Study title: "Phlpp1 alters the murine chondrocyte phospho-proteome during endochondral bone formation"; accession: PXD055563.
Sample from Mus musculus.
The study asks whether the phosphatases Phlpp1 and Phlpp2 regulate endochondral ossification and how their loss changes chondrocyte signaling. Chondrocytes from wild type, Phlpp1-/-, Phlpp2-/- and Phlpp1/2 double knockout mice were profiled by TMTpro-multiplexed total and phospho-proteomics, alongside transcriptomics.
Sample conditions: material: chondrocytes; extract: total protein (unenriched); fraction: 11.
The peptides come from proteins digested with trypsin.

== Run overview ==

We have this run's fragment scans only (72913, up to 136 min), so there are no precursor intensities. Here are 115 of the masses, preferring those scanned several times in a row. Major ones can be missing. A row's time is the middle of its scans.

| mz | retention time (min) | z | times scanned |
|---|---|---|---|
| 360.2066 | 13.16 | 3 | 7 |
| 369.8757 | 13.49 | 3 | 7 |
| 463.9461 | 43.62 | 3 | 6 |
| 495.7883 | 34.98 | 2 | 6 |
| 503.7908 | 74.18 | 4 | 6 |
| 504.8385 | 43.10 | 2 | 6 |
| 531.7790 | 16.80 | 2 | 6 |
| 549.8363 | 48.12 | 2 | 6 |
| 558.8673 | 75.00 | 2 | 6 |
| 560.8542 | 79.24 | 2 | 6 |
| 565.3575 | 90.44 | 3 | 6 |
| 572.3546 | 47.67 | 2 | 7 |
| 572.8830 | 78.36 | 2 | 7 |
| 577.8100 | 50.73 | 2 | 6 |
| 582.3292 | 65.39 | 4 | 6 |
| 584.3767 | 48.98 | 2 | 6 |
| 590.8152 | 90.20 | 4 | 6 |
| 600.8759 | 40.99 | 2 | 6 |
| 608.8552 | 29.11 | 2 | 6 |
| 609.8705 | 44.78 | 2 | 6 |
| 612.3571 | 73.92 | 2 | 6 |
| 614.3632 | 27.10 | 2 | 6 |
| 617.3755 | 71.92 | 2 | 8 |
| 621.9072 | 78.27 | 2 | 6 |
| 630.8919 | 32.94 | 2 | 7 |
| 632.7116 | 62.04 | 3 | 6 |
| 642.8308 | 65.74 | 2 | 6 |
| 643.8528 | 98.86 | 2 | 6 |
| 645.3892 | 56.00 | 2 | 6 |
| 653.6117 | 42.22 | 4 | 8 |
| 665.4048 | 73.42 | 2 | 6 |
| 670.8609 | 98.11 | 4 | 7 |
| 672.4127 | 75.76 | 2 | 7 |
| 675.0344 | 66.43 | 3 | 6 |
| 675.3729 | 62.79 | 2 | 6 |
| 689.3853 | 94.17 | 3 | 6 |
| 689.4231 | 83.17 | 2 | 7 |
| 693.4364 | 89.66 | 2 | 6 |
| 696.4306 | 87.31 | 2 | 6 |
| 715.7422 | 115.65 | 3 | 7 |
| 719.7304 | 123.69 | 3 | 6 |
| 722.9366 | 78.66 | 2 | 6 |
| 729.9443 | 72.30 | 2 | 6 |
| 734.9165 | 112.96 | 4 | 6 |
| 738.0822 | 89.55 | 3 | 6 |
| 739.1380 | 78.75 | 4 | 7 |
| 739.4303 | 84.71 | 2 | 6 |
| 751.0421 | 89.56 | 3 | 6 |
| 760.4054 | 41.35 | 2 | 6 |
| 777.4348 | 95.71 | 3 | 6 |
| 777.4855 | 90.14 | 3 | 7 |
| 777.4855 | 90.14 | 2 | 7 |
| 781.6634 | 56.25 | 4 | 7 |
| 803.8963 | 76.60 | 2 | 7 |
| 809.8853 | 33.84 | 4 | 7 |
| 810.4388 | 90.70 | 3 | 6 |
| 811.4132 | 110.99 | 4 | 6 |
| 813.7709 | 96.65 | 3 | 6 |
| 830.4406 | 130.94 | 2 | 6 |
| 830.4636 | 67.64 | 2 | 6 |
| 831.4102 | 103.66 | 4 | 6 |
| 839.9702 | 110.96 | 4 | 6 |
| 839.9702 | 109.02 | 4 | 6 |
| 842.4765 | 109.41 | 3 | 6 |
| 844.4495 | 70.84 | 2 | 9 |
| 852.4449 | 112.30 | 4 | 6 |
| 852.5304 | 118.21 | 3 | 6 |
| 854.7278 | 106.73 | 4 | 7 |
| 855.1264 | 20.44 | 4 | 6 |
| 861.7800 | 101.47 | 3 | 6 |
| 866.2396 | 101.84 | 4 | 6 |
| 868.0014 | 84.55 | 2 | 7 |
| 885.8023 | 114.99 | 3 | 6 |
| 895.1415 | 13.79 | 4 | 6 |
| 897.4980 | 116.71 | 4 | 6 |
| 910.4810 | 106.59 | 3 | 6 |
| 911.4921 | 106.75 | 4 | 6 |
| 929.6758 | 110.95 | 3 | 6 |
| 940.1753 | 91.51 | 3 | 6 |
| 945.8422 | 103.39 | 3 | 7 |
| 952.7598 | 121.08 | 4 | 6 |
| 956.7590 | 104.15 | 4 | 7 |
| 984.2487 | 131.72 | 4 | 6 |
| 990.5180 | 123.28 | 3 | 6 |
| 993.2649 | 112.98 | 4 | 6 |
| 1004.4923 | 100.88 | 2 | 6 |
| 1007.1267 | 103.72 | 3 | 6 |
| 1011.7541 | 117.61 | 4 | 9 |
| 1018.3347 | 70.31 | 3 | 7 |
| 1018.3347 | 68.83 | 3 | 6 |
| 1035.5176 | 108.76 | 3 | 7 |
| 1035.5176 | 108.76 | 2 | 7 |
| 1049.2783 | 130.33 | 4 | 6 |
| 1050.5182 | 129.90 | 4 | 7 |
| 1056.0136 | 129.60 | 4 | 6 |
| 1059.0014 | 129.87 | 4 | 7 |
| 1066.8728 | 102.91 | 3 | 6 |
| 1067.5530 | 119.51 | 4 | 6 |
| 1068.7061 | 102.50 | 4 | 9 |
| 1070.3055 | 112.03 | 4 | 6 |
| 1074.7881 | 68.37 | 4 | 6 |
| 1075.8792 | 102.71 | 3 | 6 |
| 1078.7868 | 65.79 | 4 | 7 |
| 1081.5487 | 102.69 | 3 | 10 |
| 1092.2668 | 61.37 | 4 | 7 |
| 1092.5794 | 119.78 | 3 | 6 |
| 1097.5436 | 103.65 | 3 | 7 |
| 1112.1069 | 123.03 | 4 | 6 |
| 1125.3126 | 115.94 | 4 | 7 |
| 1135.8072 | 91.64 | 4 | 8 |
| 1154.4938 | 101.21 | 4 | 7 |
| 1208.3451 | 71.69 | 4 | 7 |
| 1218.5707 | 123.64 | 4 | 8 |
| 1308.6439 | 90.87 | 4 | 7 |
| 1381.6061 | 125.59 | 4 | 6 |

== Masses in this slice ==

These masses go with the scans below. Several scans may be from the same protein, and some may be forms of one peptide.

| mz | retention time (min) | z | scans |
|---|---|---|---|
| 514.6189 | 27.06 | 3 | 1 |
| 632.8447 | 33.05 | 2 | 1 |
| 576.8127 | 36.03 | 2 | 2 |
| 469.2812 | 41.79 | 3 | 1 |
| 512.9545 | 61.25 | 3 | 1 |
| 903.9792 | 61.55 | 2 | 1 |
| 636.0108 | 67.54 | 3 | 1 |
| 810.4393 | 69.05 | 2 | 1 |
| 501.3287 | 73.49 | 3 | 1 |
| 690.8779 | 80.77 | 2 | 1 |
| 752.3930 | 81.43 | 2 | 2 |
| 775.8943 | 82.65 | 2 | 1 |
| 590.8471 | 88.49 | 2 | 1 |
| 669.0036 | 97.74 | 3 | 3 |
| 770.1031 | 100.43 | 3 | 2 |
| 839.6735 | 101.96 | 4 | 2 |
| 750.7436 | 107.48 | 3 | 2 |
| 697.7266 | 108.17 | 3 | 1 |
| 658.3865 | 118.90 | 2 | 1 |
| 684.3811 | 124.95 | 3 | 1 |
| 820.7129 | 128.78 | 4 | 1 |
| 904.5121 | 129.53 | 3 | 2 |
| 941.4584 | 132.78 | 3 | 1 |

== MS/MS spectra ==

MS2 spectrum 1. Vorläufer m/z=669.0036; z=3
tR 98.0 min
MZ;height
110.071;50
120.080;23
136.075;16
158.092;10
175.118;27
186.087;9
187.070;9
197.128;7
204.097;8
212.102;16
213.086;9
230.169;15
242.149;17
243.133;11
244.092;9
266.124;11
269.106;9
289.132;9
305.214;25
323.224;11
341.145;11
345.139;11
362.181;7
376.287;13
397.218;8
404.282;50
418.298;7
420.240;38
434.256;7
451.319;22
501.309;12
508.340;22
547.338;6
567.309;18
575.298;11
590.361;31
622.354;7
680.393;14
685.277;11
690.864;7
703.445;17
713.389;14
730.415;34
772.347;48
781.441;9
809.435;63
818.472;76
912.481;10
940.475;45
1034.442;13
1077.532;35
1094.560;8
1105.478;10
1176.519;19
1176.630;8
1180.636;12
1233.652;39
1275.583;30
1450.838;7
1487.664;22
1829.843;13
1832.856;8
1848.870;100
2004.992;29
Sequences that fit:
1. (tmtpro)-GRPDVAAFDFTSMMR: 0.99
Protein: [F-actin]-monooxygenase MICAL1 (Mical1, Q8VDP3)
Explained peaks:
120.080  Imm-F
158.092  y(1)-NH3
175.118  y(1)
242.149  VAA internal
289.132  y(2)-NH3
305.214  tag ion
501.309  b(2)-NH3
690.864  b(10)++
713.389  b(4)-NH3
730.415  b(4)
772.347  y(6)
1034.442  y(8)
1105.478  y(9)
1176.519  y(10)
1233.652  b(9)
1275.583  y(11)
1487.664  y(13)
2004.992  precursor

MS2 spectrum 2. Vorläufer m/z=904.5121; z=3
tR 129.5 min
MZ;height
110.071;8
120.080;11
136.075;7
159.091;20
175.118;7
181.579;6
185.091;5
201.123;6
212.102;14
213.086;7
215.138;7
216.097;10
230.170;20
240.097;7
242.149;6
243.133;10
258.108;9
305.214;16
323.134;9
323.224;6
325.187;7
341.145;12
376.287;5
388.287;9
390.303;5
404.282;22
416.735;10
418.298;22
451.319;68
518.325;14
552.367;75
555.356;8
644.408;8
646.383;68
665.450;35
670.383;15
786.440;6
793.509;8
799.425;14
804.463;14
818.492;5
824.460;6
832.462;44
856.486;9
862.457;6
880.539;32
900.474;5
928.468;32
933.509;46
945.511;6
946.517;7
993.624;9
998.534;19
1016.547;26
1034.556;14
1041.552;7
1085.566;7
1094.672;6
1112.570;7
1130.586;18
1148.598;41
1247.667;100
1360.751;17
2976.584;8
Sequences that fit:
1. (tmtpro)-VNQWTTNVLEQTLSQLTK(tmtpro): 0.99
Protein: Dynein light chain Tctex-type 1 (Dynlt1, P51807)
Explained peaks:
159.091  Imm-W
201.123  LS internal
215.138  TL internal
216.097  TN internal
240.097  EQ-H2O internal
242.149  QL internal
243.133  LE internal
258.108  EQ internal
305.214  tag ion
376.287  a(1)
404.282  b(1)
451.319  y(1)
518.325  b(2)
552.367  y(2)
646.383  b(3)
665.450  y(3)
793.509  y(4)
804.463  a(4)
832.462  b(4)
880.539  y(5)
933.509  b(5)
993.624  y(6)
1016.547  b(6)-H2O
1034.556  b(6)
1094.672  y(7)
1130.586  b(7)-H2O
1148.598  b(7)
1247.667  b(8)
1360.751  b(9)

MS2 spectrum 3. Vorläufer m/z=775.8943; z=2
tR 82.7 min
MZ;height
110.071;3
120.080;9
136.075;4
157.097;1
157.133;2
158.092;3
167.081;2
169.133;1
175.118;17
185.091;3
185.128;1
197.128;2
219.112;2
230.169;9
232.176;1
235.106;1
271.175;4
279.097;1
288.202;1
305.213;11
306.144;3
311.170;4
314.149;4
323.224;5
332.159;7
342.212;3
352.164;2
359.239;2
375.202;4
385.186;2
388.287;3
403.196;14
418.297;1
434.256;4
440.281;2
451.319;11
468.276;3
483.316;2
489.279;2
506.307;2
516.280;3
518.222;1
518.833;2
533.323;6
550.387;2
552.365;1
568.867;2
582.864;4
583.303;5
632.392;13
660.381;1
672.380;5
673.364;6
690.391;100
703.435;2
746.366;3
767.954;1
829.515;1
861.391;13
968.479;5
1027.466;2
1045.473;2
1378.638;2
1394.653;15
Sequences that fit:
1. (tmtpro)-YDYDPSFAIR: 0.99
Protein: 5'-nucleotidase domain containing 2 (Nt5dc2, A0A2I3BR81)
Explained peaks:
120.080  Imm-F
136.075  Imm-Y
157.097  PS-CO internal
157.133  AI-CO internal
158.092  y(1)-NH3
167.081  PS-H2O internal
175.118  y(1)
185.091  PS internal
185.128  AI internal
219.112  FA internal
235.106  SF internal
271.175  y(2)-NH3
279.097  DY internal
288.202  y(2)
305.213  tag ion
306.144  SFA internal
314.149  PSF-H2O internal
332.159  PSF internal
342.212  y(3)-NH3
359.239  y(3)
403.196  PSFA internal
440.281  a(1)
468.276  b(1)
489.279  y(4)-NH3
506.307  y(4)
516.280  PSFAI internal
583.303  b(2)
672.380  y(6)-H2O
673.364  y(6)-NH3
690.391  y(6)
746.366  b(3)
861.391  b(4)
968.479  y(8)
1027.466  b(6)-H2O
1045.473  b(6)

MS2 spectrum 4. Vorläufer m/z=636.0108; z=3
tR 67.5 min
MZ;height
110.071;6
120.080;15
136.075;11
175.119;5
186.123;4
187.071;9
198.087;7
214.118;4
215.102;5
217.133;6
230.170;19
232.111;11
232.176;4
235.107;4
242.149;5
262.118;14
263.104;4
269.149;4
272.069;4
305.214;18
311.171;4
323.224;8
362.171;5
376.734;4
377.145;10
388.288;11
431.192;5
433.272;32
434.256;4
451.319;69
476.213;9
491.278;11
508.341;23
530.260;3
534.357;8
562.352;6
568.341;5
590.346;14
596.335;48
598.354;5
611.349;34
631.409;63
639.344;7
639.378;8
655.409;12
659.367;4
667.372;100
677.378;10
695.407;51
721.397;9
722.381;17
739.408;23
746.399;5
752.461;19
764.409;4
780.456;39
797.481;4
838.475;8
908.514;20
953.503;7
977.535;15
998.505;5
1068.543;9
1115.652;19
Sequences that fit:
1. (tmtpro)-QYALQC(cam)VQC(cam)K(tmtpro): 0.99
Protein: Four and a half LIM domains protein 2 (Fhl2, O70433)
Explained peaks:
136.075  Imm-Y
235.107  YA internal
242.149  LQ internal
305.214  tag ion
433.272  b(1)
451.319  y(1)
568.341  a(2)
596.335  b(2)
611.349  y(2)
639.378  a(3)
667.372  b(3)
721.397  y(3)-H2O
722.381  y(3)-NH3
739.408  y(3)
752.461  a(4)
780.456  b(4)
838.475  y(4)
908.514  b(5)
998.505  y(5)
1068.543  b(6)

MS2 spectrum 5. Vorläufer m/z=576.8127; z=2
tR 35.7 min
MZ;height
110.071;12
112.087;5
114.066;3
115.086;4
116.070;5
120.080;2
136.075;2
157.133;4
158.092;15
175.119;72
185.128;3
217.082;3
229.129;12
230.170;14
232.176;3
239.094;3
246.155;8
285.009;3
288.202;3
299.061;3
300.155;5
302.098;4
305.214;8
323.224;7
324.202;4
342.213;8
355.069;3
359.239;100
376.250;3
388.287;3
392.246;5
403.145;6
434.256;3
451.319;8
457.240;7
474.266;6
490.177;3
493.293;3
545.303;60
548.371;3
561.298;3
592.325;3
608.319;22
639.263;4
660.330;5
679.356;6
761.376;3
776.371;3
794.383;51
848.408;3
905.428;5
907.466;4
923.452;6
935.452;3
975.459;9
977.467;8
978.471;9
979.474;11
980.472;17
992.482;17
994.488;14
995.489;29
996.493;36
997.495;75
Sequences that fit:
1. (tmtpro)-STDADLAR: 0.99
Protein: C-Maf-inducing protein (Cmip, Q9D486)
Explained peaks:
112.087  Imm-R-NH3
157.133  LA-CO internal
158.092  y(1)-NH3
175.119  y(1)
185.128  LA internal
217.082  TD internal
229.129  y(2)-NH3
246.155  y(2)
300.155  ADL internal
302.098  DAD internal
305.214  tag ion
342.213  y(3)-NH3
359.239  y(3)
392.246  b(1)
403.145  TDAD internal
457.240  y(4)-NH3
474.266  y(4)
493.293  b(2)
545.303  y(5)
608.319  b(3)
660.330  y(6)
679.356  b(4)
761.376  y(7)
776.371  b(5)-H2O
794.383  b(5)
907.466  b(6)

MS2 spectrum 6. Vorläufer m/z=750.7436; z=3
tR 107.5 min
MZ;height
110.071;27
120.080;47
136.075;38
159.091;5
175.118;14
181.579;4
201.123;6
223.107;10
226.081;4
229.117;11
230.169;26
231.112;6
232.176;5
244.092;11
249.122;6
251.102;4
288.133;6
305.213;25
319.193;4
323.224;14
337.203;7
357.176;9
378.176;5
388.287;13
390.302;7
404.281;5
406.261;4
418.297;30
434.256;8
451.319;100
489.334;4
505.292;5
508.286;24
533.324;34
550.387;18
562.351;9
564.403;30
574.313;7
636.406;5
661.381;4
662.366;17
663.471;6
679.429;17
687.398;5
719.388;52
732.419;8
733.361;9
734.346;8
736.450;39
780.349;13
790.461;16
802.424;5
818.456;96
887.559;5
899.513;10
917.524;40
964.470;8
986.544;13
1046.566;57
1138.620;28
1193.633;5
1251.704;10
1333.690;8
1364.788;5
Sequences that fit:
1. (tmtpro)-LN(deam)EGVVEFASYGDLK(tmtpro): 0.99
Protein: Serine/arginine-rich splicing factor 5 (Srsf5, O35326)
Explained peaks:
120.080  Imm-F
136.075  Imm-Y
201.123  VE-CO internal
223.107  SY-CO internal
229.117  VE internal
251.102  SY internal
305.213  tag ion
390.302  a(1)
418.297  b(1)
451.319  y(1)
533.324  b(2)
564.403  y(2)
662.366  b(3)
679.429  y(3)
719.388  b(4)
736.450  y(4)
790.461  a(5)
818.456  b(5)
899.513  y(5)
917.524  b(6)
986.544  y(6)
1046.566  b(7)
1193.633  b(8)
1333.690  y(9)

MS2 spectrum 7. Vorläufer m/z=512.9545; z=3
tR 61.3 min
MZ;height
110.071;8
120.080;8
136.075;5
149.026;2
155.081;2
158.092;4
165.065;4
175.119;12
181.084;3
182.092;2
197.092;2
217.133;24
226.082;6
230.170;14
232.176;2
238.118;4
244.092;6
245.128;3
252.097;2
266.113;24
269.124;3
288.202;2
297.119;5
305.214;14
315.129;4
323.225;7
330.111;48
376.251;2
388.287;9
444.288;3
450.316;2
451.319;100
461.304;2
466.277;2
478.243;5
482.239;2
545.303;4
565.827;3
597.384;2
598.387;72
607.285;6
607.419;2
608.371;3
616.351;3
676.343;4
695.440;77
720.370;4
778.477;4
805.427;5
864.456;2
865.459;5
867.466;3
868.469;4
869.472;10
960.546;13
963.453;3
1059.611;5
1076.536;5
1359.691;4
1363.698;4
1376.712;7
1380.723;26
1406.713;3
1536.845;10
Sequences that fit:
1. (tmtpro)-RLNEIEATMR: 0.90
Protein: [F-actin]-monooxygenase MICAL1 (Mical1, Q8VDP3)
Explained peaks:
158.092  y(1)-NH3
175.119  y(1)
305.214  tag ion
478.243  y(4)
565.827  b(7)++
607.285  y(5)
616.351  b(8)++
720.370  y(6)
963.453  y(8)
1059.611  b(6)
1076.536  y(9)
1536.845  precursor

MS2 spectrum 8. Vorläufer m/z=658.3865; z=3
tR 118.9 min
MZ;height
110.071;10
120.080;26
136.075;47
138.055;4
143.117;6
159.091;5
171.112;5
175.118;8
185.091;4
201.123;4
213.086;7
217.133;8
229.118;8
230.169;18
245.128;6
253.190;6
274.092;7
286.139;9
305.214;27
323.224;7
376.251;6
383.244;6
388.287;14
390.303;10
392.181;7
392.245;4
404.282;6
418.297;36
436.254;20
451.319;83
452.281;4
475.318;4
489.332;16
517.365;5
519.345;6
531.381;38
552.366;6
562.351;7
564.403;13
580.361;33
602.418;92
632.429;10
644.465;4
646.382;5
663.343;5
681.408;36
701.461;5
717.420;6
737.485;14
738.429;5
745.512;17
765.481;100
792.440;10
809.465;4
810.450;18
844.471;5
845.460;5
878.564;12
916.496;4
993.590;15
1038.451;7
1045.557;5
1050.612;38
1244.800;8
Sequences that fit:
1. (tmtpro)-ILAYIDGLETEK(tmtpro): 0.99
Protein: N-terminal kinase-like protein (Scyl1, Q9EQC5)
Explained peaks:
136.075  Imm-Y
143.117  GL-CO internal
171.112  GL internal
201.123  ID-CO internal
229.118  ID internal
286.139  IDG internal
305.214  tag ion
390.303  a(1)
392.181  YID internal
418.297  b(1)
451.319  y(1)
531.381  b(2)
562.351  y(2)-H2O
580.361  y(2)
602.418  b(3)
681.408  y(3)
737.485  a(4)
765.481  b(4)
792.440  y(4)-H2O
810.450  y(4)
878.564  b(5)
993.590  b(6)
1050.612  b(7)

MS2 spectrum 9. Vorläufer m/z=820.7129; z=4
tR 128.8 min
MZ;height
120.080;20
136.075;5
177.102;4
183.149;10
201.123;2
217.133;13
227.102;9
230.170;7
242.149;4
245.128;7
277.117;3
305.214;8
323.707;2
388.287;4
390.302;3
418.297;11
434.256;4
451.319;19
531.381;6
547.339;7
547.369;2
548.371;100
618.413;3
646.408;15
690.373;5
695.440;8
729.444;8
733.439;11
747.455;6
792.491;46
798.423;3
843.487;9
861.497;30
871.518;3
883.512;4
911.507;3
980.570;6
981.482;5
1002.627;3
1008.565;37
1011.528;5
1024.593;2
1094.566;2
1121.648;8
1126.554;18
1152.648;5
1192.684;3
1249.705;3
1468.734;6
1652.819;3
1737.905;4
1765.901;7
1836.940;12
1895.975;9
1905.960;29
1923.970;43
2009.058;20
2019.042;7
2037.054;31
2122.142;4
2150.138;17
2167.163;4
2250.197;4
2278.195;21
Sequences that fit:
1. (tmtpro)-LLSDYDDWRPSLASLLQPIPFPK(tmtpro): 0.99
Protein: C-Maf-inducing protein (Cmip, Q9D486)
Explained peaks:
120.080  Imm-F
136.075  Imm-Y
201.123  LS internal
217.133  PF-CO internal
242.149  LQ internal
245.128  PF internal
305.214  tag ion
390.302  a(1)
418.297  b(1)
451.319  y(1)
531.381  b(2)
548.371  y(2)
618.413  b(3)
695.440  y(3)
733.439  b(4)
792.491  y(4)
1002.627  y(6)
1011.528  b(6)
1126.554  b(7)
1468.734  b(9)
1652.819  b(11)
1737.905  a(12)
1765.901  b(12)
1836.940  b(13)
1895.975  a(14)
1905.960  b(14)-H2O
1923.970  b(14)
2009.058  a(15)
2019.042  b(15)-H2O
2037.054  b(15)
2122.142  a(16)
2150.138  b(16)
2250.197  a(17)
2278.195  b(17)
Likely interfering peptide: (tmtpro)-EIVTNFLAGFEP, charge 2, m/z 820.95; its peaks: b(2) 547.339, b(3) 646.408, b(4) 747.455, b(5) 861.497, b(6) 1008.565, b(7) 1121.648, b(8) 1192.684, b(9) 1249.705

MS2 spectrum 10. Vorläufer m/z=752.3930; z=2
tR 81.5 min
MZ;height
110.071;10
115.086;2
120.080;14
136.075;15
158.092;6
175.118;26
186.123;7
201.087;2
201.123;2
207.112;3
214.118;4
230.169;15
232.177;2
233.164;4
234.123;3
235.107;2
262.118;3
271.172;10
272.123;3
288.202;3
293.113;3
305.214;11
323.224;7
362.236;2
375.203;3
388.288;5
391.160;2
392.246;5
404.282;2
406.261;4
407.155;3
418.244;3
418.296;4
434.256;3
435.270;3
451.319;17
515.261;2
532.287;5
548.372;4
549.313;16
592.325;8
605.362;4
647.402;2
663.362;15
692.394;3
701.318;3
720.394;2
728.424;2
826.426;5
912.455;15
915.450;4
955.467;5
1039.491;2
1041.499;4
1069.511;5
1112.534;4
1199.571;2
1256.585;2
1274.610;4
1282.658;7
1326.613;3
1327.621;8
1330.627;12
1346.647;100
Sequences that fit:
1. (tmtpro)-SAEAYENFLR: 0.99
Protein: Paired amphipathic helix protein Sin3a (Sin3a, Q60520)
Explained peaks:
120.080  Imm-F
136.075  Imm-Y
158.092  y(1)-NH3
175.118  y(1)
272.123  AEA internal
288.202  y(2)
305.214  tag ion
375.203  NFL internal
391.160  ENF internal
392.246  b(1)
407.155  YEN internal
418.244  y(3)-NH3
435.270  y(3)
532.287  y(4)-NH3
549.313  y(4)
592.325  b(3)
663.362  b(4)
826.426  b(5)
912.455  y(7)
955.467  b(6)
1041.499  y(8)
1069.511  b(7)
1112.534  y(9)

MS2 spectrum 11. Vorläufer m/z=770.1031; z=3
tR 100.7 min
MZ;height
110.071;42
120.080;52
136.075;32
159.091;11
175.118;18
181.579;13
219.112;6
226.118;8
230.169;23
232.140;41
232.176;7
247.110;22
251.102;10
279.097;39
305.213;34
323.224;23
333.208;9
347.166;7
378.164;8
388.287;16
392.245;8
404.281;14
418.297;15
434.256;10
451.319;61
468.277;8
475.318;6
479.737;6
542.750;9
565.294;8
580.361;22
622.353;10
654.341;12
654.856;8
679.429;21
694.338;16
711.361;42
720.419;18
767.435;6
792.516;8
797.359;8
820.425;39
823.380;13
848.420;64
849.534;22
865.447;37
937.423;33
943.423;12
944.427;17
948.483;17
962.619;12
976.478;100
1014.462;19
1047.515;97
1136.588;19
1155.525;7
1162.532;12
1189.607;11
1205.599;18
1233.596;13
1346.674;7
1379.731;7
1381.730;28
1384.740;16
Sequences that fit:
1. (tmtpro)-YGEGHQAWIIGIVEK(tmtpro): 0.99
Protein: Selenide, water dikinase 1 (Sephs1, Q8BH69)
Explained peaks:
110.071  Imm-H
136.075  Imm-Y
159.091  Imm-W
305.213  tag ion
451.319  y(1)
468.277  b(1)
479.737  b(6)-H2O++
580.361  y(2)
654.341  b(3)
679.429  y(3)
711.361  b(4)
792.516  y(4)
820.425  a(5)
848.420  b(5)
849.534  y(5)
948.483  a(6)
962.619  y(6)
976.478  b(6)
1047.515  b(7)
1205.599  a(8)
1233.596  b(8)
1346.674  b(9)

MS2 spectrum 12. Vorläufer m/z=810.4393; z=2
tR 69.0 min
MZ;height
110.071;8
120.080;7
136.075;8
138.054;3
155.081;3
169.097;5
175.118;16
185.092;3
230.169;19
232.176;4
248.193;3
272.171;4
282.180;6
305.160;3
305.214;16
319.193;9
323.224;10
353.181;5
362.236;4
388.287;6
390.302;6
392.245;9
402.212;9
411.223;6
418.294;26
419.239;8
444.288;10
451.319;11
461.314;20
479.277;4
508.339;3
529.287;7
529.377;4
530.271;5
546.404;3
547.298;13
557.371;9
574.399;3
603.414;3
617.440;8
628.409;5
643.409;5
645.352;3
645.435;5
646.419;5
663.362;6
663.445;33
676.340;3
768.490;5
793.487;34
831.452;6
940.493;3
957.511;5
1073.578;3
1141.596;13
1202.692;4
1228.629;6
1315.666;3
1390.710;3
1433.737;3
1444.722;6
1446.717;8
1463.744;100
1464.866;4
Sequences that fit:
1. (tmtpro)-SSPSPALEQPFR: 0.99
Protein: Synergin gamma (Synrg, Q5SV85)
Explained peaks:
120.080  Imm-F
175.118  y(1)
282.180  PAL internal
305.160  y(2)-NH3
305.214  tag ion
353.181  PSPA internal
392.245  b(1)
402.212  y(3)-NH3
411.223  PALE internal
419.239  y(3)
479.277  b(2)
529.287  y(4)-H2O
530.271  y(4)-NH3
547.298  y(4)
645.352  b(4)-H2O
663.362  b(4)
676.340  y(5)
831.452  b(6)
940.493  y(8)-NH3
957.511  y(8)
1073.578  b(8)
1141.596  y(10)
1228.629  y(11)

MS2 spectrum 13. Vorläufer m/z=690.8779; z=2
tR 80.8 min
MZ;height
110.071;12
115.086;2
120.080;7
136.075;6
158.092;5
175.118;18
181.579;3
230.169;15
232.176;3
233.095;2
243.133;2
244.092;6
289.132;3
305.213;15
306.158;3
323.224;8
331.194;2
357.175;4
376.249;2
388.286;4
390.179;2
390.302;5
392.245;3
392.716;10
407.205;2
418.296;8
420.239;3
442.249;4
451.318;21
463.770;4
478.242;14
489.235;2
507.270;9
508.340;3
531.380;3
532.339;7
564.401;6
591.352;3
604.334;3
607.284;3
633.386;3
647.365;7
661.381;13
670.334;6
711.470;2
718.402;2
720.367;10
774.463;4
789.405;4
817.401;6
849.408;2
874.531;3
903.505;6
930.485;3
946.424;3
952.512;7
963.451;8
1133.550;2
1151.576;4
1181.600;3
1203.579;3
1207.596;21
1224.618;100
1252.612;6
Against scan 7, this peptide measures about 156.10 Da lighter. The peaks in common include scan 7's y(1), y(4), y(5), y(6) and y(8). Shifted by that mass: scan 7's b(6) to 903.505 (b(5) here).
Sequences that fit:
1. (tmtpro)-LNEIEATMR: 0.99
Protein: [F-actin]-monooxygenase MICAL1 (Mical1, Q8VDP3)
Explained peaks:
158.092  y(1)-NH3
175.118  y(1)
289.132  y(2)-NH3
305.213  tag ion
306.158  y(2)
357.175  NEI internal
390.179  y(3)-NH3
390.302  a(1)
407.205  y(3)
418.296  b(1)
478.242  y(4)
532.339  b(2)
607.284  y(5)
633.386  a(3)
661.381  b(3)
720.367  y(6)
774.463  b(4)
849.408  y(7)
903.505  b(5)
946.424  y(8)-NH3
963.451  y(8)

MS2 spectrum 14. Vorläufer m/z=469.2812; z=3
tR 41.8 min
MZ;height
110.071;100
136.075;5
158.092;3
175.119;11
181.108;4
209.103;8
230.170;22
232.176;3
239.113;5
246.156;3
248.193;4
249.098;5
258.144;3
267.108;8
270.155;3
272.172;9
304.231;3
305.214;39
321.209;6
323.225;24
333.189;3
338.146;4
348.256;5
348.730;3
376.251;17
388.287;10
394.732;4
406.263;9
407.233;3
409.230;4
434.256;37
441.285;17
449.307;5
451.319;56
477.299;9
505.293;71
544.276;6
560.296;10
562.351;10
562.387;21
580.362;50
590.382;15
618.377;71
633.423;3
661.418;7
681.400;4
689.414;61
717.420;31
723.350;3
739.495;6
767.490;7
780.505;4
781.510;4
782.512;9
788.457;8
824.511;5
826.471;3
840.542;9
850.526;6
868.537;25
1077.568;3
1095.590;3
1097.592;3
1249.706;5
Sequences that fit:
1. (tmtpro)-EALAHEK(tmtpro): 0.99
Protein: C-Maf-inducing protein (Cmip, Q9D486)
Explained peaks:
110.071  Imm-H
181.108  AH-CO internal
209.103  AH internal
239.113  HE-CO internal
249.098  HE-H2O internal
267.108  HE internal
305.214  tag ion
338.146  AHE internal
394.732  y(4)++
406.263  a(1)
434.256  b(1)
451.319  y(1)
477.299  a(2)
505.293  b(2)
562.351  y(2)-H2O
580.362  y(2)
590.382  a(3)
618.377  b(3)
661.418  a(4)
689.414  b(4)
717.420  y(3)
788.457  y(4)
826.471  b(5)

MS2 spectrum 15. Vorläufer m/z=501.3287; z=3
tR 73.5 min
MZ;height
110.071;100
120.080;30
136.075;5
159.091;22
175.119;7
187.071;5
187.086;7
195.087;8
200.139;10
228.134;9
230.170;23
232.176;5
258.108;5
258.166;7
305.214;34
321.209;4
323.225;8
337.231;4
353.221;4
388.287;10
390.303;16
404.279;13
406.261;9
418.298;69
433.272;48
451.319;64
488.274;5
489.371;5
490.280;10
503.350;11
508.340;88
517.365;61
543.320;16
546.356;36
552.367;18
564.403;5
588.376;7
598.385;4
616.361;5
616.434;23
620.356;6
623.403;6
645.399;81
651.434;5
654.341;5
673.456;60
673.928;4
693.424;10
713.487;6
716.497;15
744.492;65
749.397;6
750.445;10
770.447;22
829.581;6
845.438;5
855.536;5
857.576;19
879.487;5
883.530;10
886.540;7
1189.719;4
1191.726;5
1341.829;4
Sequences that fit:
1. (tmtpro)-LVVGALHGK(tmtpro): 0.99
Protein: COMM domain-containing protein 5 (Commd5, Q8R395)
Explained peaks:
110.071  Imm-H
195.087  HG internal
228.134  VGA internal
305.214  tag ion
390.303  a(1)
418.298  b(1)
451.319  y(1)
489.371  a(2)
508.340  y(2)
517.365  b(2)
616.434  b(3)
645.399  y(3)
673.456  b(4)
716.497  a(5)
744.492  b(5)
829.581  a(6)
857.576  b(6)
886.540  y(6)

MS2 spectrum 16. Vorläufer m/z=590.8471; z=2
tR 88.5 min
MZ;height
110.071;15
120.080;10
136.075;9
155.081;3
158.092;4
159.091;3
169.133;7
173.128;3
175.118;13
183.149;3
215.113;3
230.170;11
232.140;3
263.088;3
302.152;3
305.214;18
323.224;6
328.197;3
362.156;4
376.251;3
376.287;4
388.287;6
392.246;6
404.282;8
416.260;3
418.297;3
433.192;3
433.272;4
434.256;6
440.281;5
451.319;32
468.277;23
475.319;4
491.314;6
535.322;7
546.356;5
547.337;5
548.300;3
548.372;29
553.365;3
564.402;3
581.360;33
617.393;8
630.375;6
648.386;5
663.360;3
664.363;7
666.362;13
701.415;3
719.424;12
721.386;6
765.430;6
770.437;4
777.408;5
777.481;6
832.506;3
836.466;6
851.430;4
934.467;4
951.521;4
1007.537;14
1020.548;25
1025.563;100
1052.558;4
Sequences that fit:
1. (tmtpro)-VMMVALGR: 0.90
Protein: mRNA turnover protein 4 homolog (Mrto4, Q9D0I8)
Explained peaks:
158.092  y(1)-NH3
175.118  y(1)
215.113  y(2)-NH3
232.140  y(2)
305.214  tag ion
328.197  y(3)-NH3
376.287  a(1)
404.282  b(1)
416.260  y(4)
535.322  b(2)
666.362  b(3)
765.430  b(4)
777.408  y(7)
836.466  b(5)

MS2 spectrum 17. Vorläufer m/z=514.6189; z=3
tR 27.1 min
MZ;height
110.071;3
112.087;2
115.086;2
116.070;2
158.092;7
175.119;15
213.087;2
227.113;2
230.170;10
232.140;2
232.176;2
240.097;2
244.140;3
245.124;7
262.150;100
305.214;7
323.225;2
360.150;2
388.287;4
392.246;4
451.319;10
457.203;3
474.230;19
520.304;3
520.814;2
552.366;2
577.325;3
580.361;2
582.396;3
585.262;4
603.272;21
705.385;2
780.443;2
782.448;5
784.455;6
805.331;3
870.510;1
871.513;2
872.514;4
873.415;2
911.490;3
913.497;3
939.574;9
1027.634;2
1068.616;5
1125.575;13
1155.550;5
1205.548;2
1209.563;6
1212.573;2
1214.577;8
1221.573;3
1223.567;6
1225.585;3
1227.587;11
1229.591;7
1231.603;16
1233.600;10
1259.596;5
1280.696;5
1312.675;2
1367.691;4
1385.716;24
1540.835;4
Sequences that fit:
1. (tmtpro)-K(tmtpro)SDEPDSR: 0.99
Protein: [F-actin]-monooxygenase MICAL1 (Mical1, Q8VDP3)
Explained peaks:
112.087  Imm-R-NH3
158.092  y(1)-NH3
175.119  y(1)
213.087  PD internal
244.140  y(2)-H2O
245.124  y(2)-NH3
262.150  y(2)
305.214  tag ion
360.150  y(3)-NH3
457.203  y(4)-NH3
474.230  y(4)
585.262  y(5)-H2O
603.272  y(5)
805.331  y(7)
939.574  b(3)
1068.616  b(4)
1280.696  b(6)

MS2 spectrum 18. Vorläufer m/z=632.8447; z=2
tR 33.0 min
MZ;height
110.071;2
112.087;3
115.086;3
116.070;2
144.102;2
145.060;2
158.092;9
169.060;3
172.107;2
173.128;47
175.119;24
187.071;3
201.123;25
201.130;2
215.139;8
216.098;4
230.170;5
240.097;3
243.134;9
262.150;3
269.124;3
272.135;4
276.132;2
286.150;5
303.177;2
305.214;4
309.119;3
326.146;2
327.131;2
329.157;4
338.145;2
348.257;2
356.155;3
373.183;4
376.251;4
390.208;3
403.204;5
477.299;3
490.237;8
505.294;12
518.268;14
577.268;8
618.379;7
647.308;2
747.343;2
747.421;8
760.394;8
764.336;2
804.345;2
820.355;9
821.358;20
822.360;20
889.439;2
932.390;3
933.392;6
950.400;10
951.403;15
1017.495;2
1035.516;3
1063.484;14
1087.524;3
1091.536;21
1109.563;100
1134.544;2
Sequences that fit:
1. (tmtpro)-AEIEQSQR: 0.99
Protein: Ras-related protein Rab-28 (Rab28, Q99KL7)
Explained peaks:
112.087  Imm-R-NH3
158.092  y(1)-NH3
175.119  y(1)
286.150  y(2)-NH3
303.177  y(2)
305.214  tag ion
348.257  a(1)
373.183  y(3)-NH3
376.251  b(1)
390.208  y(3)
477.299  a(2)
505.294  b(2)
518.268  y(4)
618.379  b(3)
647.308  y(5)
747.421  b(4)
760.394  y(6)
889.439  y(7)

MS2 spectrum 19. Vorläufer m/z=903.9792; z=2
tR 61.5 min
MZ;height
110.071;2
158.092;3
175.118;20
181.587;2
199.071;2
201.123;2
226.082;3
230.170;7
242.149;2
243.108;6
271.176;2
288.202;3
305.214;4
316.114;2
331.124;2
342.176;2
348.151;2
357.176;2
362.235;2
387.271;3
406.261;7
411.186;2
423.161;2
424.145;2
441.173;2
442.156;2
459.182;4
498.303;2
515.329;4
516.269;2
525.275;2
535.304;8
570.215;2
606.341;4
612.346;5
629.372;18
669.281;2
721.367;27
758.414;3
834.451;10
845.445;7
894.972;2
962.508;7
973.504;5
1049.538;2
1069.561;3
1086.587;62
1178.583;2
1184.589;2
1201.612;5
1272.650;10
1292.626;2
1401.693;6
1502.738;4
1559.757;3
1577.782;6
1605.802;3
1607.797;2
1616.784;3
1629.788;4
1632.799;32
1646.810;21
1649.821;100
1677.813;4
Sequences that fit:
1. (tmtpro)-TEADLQSENQVLR: 0.99
Protein: [F-actin]-monooxygenase MICAL1 (Mical1, Q8VDP3)
Explained peaks:
158.092  y(1)-NH3
175.118  y(1)
242.149  LQ internal
243.108  NQ internal
271.176  y(2)-NH3
288.202  y(2)
305.214  tag ion
316.114  EAD internal
331.124  SEN internal
342.176  NQV internal
357.176  DLQ internal
387.271  y(3)
406.261  b(1)
459.182  QSEN internal
498.303  y(4)-NH3
515.329  y(4)
535.304  b(2)
606.341  b(3)
612.346  y(5)-NH3
629.372  y(5)
721.367  b(4)
758.414  y(6)
834.451  b(5)
845.445  y(7)
894.972  precursor-H2O++
962.508  b(6)
973.504  y(8)
1049.538  b(7)
1069.561  y(9)-NH3
1086.587  y(9)
1178.583  b(8)
1184.589  y(10)-NH3
1201.612  y(10)
1272.650  y(11)
1292.626  b(9)
1401.693  y(12)
1502.738  b(11)-NH3

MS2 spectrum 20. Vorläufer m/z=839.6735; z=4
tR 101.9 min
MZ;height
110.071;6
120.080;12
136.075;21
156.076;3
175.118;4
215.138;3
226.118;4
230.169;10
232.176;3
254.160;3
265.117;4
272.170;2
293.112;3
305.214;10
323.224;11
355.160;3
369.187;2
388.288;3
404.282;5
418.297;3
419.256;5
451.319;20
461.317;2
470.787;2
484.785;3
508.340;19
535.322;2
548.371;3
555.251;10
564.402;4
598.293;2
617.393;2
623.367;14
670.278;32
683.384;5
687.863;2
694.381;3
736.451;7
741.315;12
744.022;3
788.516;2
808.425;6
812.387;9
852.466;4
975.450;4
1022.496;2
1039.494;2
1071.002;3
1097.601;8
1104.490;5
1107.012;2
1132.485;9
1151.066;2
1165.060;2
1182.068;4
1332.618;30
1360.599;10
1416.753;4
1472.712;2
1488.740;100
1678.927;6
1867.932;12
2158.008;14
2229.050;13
Sequences that fit:
1. (tmtpro)-RGFGFVEFEDPRDADDAVYELDGK(tmtpro): 0.90
Protein: Serine/arginine-rich splicing factor 5 (Srsf5, O35326)
Explained peaks:
120.080  Imm-F
136.075  Imm-Y
254.160  PR internal
265.117  YE-CO internal
293.112  YE internal
305.214  tag ion
369.187  DPR internal
451.319  y(1)
461.317  b(1)
484.785  b(6)++
508.340  y(2)
555.251  PRDAD internal
623.367  y(3)
670.278  PRDADD internal
736.451  y(4)
852.466  b(5)-NH3
1071.002  b(16)-NH3++
1097.601  b(7)
1488.740  b(10)
1867.932  y(14)
2158.008  b(16)
2229.050  b(17)

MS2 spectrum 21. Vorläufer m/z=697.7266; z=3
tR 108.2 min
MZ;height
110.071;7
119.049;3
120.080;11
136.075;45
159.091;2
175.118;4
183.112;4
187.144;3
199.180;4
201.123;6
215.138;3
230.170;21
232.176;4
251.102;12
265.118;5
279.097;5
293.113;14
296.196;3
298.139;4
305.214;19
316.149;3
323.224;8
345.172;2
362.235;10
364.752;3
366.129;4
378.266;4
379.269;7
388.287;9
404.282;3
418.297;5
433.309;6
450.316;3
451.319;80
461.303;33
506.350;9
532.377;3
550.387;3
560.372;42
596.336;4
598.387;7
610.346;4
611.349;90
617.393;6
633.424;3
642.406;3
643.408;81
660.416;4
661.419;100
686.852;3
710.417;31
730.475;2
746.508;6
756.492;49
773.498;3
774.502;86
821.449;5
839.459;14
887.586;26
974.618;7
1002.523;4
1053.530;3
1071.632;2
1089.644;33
Sequences that fit:
1. (tmtpro)-GVVTLLSDYEVC(cam)K(tmtpro): 0.99
Protein: mRNA turnover protein 4 homolog (Mrto4, Q9D0I8)
Explained peaks:
136.075  Imm-Y
183.112  VT-H2O internal
187.144  TL-CO internal
201.123  VT internal
215.138  TL internal
251.102  DY-CO internal
265.118  YE-CO internal
279.097  DY internal
293.113  YE internal
298.139  LSD-H2O internal
305.214  tag ion
316.149  LSD internal
362.235  b(1)
366.129  SDY internal
433.309  a(2)
451.319  y(1)
461.303  b(2)
532.377  a(3)
560.372  b(3)
611.349  y(2)
633.424  a(4)
643.408  b(4)-H2O
661.419  b(4)
710.417  y(3)
746.508  a(5)
756.492  b(5)-H2O
774.502  b(5)
821.449  y(4)-H2O
839.459  y(4)
887.586  b(6)
974.618  b(7)
1002.523  y(5)
1071.632  b(8)-H2O
1089.644  b(8)

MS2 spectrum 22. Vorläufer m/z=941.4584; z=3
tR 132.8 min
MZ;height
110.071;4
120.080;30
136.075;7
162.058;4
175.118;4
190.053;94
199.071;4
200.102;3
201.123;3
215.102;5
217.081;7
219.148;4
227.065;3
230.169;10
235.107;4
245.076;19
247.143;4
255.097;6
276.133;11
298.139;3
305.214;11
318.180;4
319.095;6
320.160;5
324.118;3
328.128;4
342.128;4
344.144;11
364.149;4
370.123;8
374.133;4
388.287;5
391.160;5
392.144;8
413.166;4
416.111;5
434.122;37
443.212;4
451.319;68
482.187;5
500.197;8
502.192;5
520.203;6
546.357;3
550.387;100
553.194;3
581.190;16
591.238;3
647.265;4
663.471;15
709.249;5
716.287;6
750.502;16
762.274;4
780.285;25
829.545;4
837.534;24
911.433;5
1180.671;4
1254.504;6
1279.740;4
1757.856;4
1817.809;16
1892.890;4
Sequences that fit:
1. (ac)-M(ox)EDFQASEETAFVVDEVSSIVK(tmtpro): 0.99
Protein: Dynein light chain Tctex-type 1 (Dynlt1, P51807)
Explained peaks:
120.080  Imm-F
162.058  a(1)
190.053  b(1)
199.071  SE-H2O internal
200.102  QA internal
201.123  SI internal
215.102  VD internal
217.081  SE internal
219.148  FV-CO internal
227.065  ED-H2O internal
245.076  ED internal
247.143  FV internal
255.097  b(2)-CH4SO
276.133  FQ internal
305.214  tag ion
318.180  AFV internal
319.095  b(2)
320.160  TAF internal
344.144  VDE internal
370.123  b(3)-CH4SO
374.133  EDF-H2O internal
391.160  DFQ internal
392.144  EDF internal
416.111  b(3)-H2O
434.122  b(3)
443.212  VVDE internal
451.319  y(1)
520.203  EDFQ internal
550.387  y(2)
553.194  a(4)
581.190  b(4)
663.471  y(3)
709.249  b(5)
716.287  b(6)-CH4SO
750.502  y(4)
762.274  b(6)-H2O
780.285  b(6)
837.534  y(5)
1180.671  y(8)
1279.740  y(9)

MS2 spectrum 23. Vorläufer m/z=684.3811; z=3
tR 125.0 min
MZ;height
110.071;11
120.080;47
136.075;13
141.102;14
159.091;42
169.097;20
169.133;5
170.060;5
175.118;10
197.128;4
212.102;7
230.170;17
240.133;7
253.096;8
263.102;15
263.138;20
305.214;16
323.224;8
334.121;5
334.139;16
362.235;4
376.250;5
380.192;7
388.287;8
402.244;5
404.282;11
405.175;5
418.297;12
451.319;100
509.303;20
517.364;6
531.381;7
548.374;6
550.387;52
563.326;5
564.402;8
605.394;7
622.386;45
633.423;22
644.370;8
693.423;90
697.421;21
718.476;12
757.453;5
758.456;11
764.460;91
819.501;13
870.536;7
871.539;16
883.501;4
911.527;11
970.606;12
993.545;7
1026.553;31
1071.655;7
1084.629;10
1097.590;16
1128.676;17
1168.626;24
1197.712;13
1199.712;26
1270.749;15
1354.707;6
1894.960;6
Sequences that fit:
1. (tmtpro)-GFLAAFDAAWM(ox)VK(tmtpro): 0.99
Protein: [F-actin]-monooxygenase MICAL1 (Mical1, Q8VDP3)
Explained peaks:
120.080  Imm-F
159.091  Imm-W
263.102  FD internal
305.214  tag ion
334.121  WM(ox) internal
334.139  AFD internal
362.235  b(1)
405.175  AAFD internal
451.319  y(1)
509.303  b(2)
550.387  y(2)
622.386  b(3)
633.423  y(3)-CH4SO
693.423  b(4)
697.421  y(3)
764.460  b(5)
819.501  y(4)-CH4SO
883.501  y(4)
911.527  b(6)
1026.553  b(7)
1097.590  b(8)
1168.626  b(9)
1354.707  b(10)

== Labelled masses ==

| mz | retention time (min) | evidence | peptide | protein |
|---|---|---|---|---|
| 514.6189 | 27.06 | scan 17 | (tmtpro)-K(tmtpro)SDEPDSR | Mical1 |
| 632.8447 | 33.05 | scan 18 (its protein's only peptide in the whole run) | (tmtpro)-AEIEQSQR | Rab28 (rests on one peptide) |
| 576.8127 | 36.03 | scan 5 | (tmtpro)-STDADLAR | Cmip |
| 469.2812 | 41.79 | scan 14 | (tmtpro)-EALAHEK(tmtpro) | Cmip |
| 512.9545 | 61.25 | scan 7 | (tmtpro)-RLNEIEATMR | Mical1 |
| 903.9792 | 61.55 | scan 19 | (tmtpro)-TEADLQSENQVLR | Mical1 |
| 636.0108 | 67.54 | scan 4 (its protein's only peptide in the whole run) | (tmtpro)-QYALQC(cam)VQC(cam)K(tmtpro) | Fhl2 (rests on one peptide) |
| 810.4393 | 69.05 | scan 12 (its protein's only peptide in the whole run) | (tmtpro)-SSPSPALEQPFR | Synrg (rests on one peptide) |
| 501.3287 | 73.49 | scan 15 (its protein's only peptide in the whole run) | (tmtpro)-LVVGALHGK(tmtpro) | Commd5 (rests on one peptide) |
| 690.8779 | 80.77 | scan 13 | (tmtpro)-LNEIEATMR | Mical1 |
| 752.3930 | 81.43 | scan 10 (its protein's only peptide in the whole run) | (tmtpro)-SAEAYENFLR | Sin3a (rests on one peptide) |
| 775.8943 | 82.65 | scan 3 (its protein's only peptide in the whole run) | (tmtpro)-YDYDPSFAIR | Nt5dc2 (rests on one peptide) |
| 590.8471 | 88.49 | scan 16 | (tmtpro)-VMMVALGR | Mrto4 |
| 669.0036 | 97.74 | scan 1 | (tmtpro)-GRPDVAAFDFTSMMR | Mical1 |
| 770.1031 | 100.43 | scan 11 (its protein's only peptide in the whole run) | (tmtpro)-YGEGHQAWIIGIVEK(tmtpro) | Sephs1 (rests on one peptide) |
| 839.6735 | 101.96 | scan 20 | (tmtpro)-RGFGFVEFEDPRDADDAVYELDGK(tmtpro) | Srsf5 |
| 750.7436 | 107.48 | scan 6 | (tmtpro)-LN(deam)EGVVEFASYGDLK(tmtpro) | Srsf5 |
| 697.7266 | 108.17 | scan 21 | (tmtpro)-GVVTLLSDYEVC(cam)K(tmtpro) | Mrto4 |
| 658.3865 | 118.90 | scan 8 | (tmtpro)-ILAYIDGLETEK(tmtpro) | Scyl1 |
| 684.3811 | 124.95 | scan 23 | (tmtpro)-GFLAAFDAAWM(ox)VK(tmtpro) | Mical1 |
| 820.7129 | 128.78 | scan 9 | (tmtpro)-LLSDYDDWRPSLASLLQPIPFPK(tmtpro) | Cmip |
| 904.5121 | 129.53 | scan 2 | (tmtpro)-VNQWTTNVLEQTLSQLTK(tmtpro) | Dynlt1 |
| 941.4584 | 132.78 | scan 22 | (ac)-M(ox)EDFQASEETAFVVDEVSSIVK(tmtpro) | Dynlt1 |

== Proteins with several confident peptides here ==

- Scans 1, 7, 13, 17, 19 and 23: 6 peptides of [F-actin]-monooxygenase MICAL1 (Mical1, Q8VDP3). These scans cover residues 357-371, 409-421, 494-501, 921-930 and 1010-1022 of its 1048 residues.
- Scans 2 and 22: 2 peptides of Dynein light chain Tctex-type 1 (Dynlt1, P51807). These scans cover residues 1-22 and 39-56 of its 113 residues.
- Scans 5, 9 and 14: 3 peptides of C-Maf-inducing protein (Cmip, Q9D486). These scans cover residues 462-491 and 647-654 of its 773 residues.
- Scans 6 and 20: 2 peptides of Serine/arginine-rich splicing factor 5 (Srsf5, O35326). These scans cover residues 37-60 and 144-158 of its 269 residues.
- Scans 16 and 21: 2 peptides of mRNA turnover protein 4 homolog (Mrto4, Q9D0I8). These scans cover residues 72-79 and 165-177 of its 239 residues.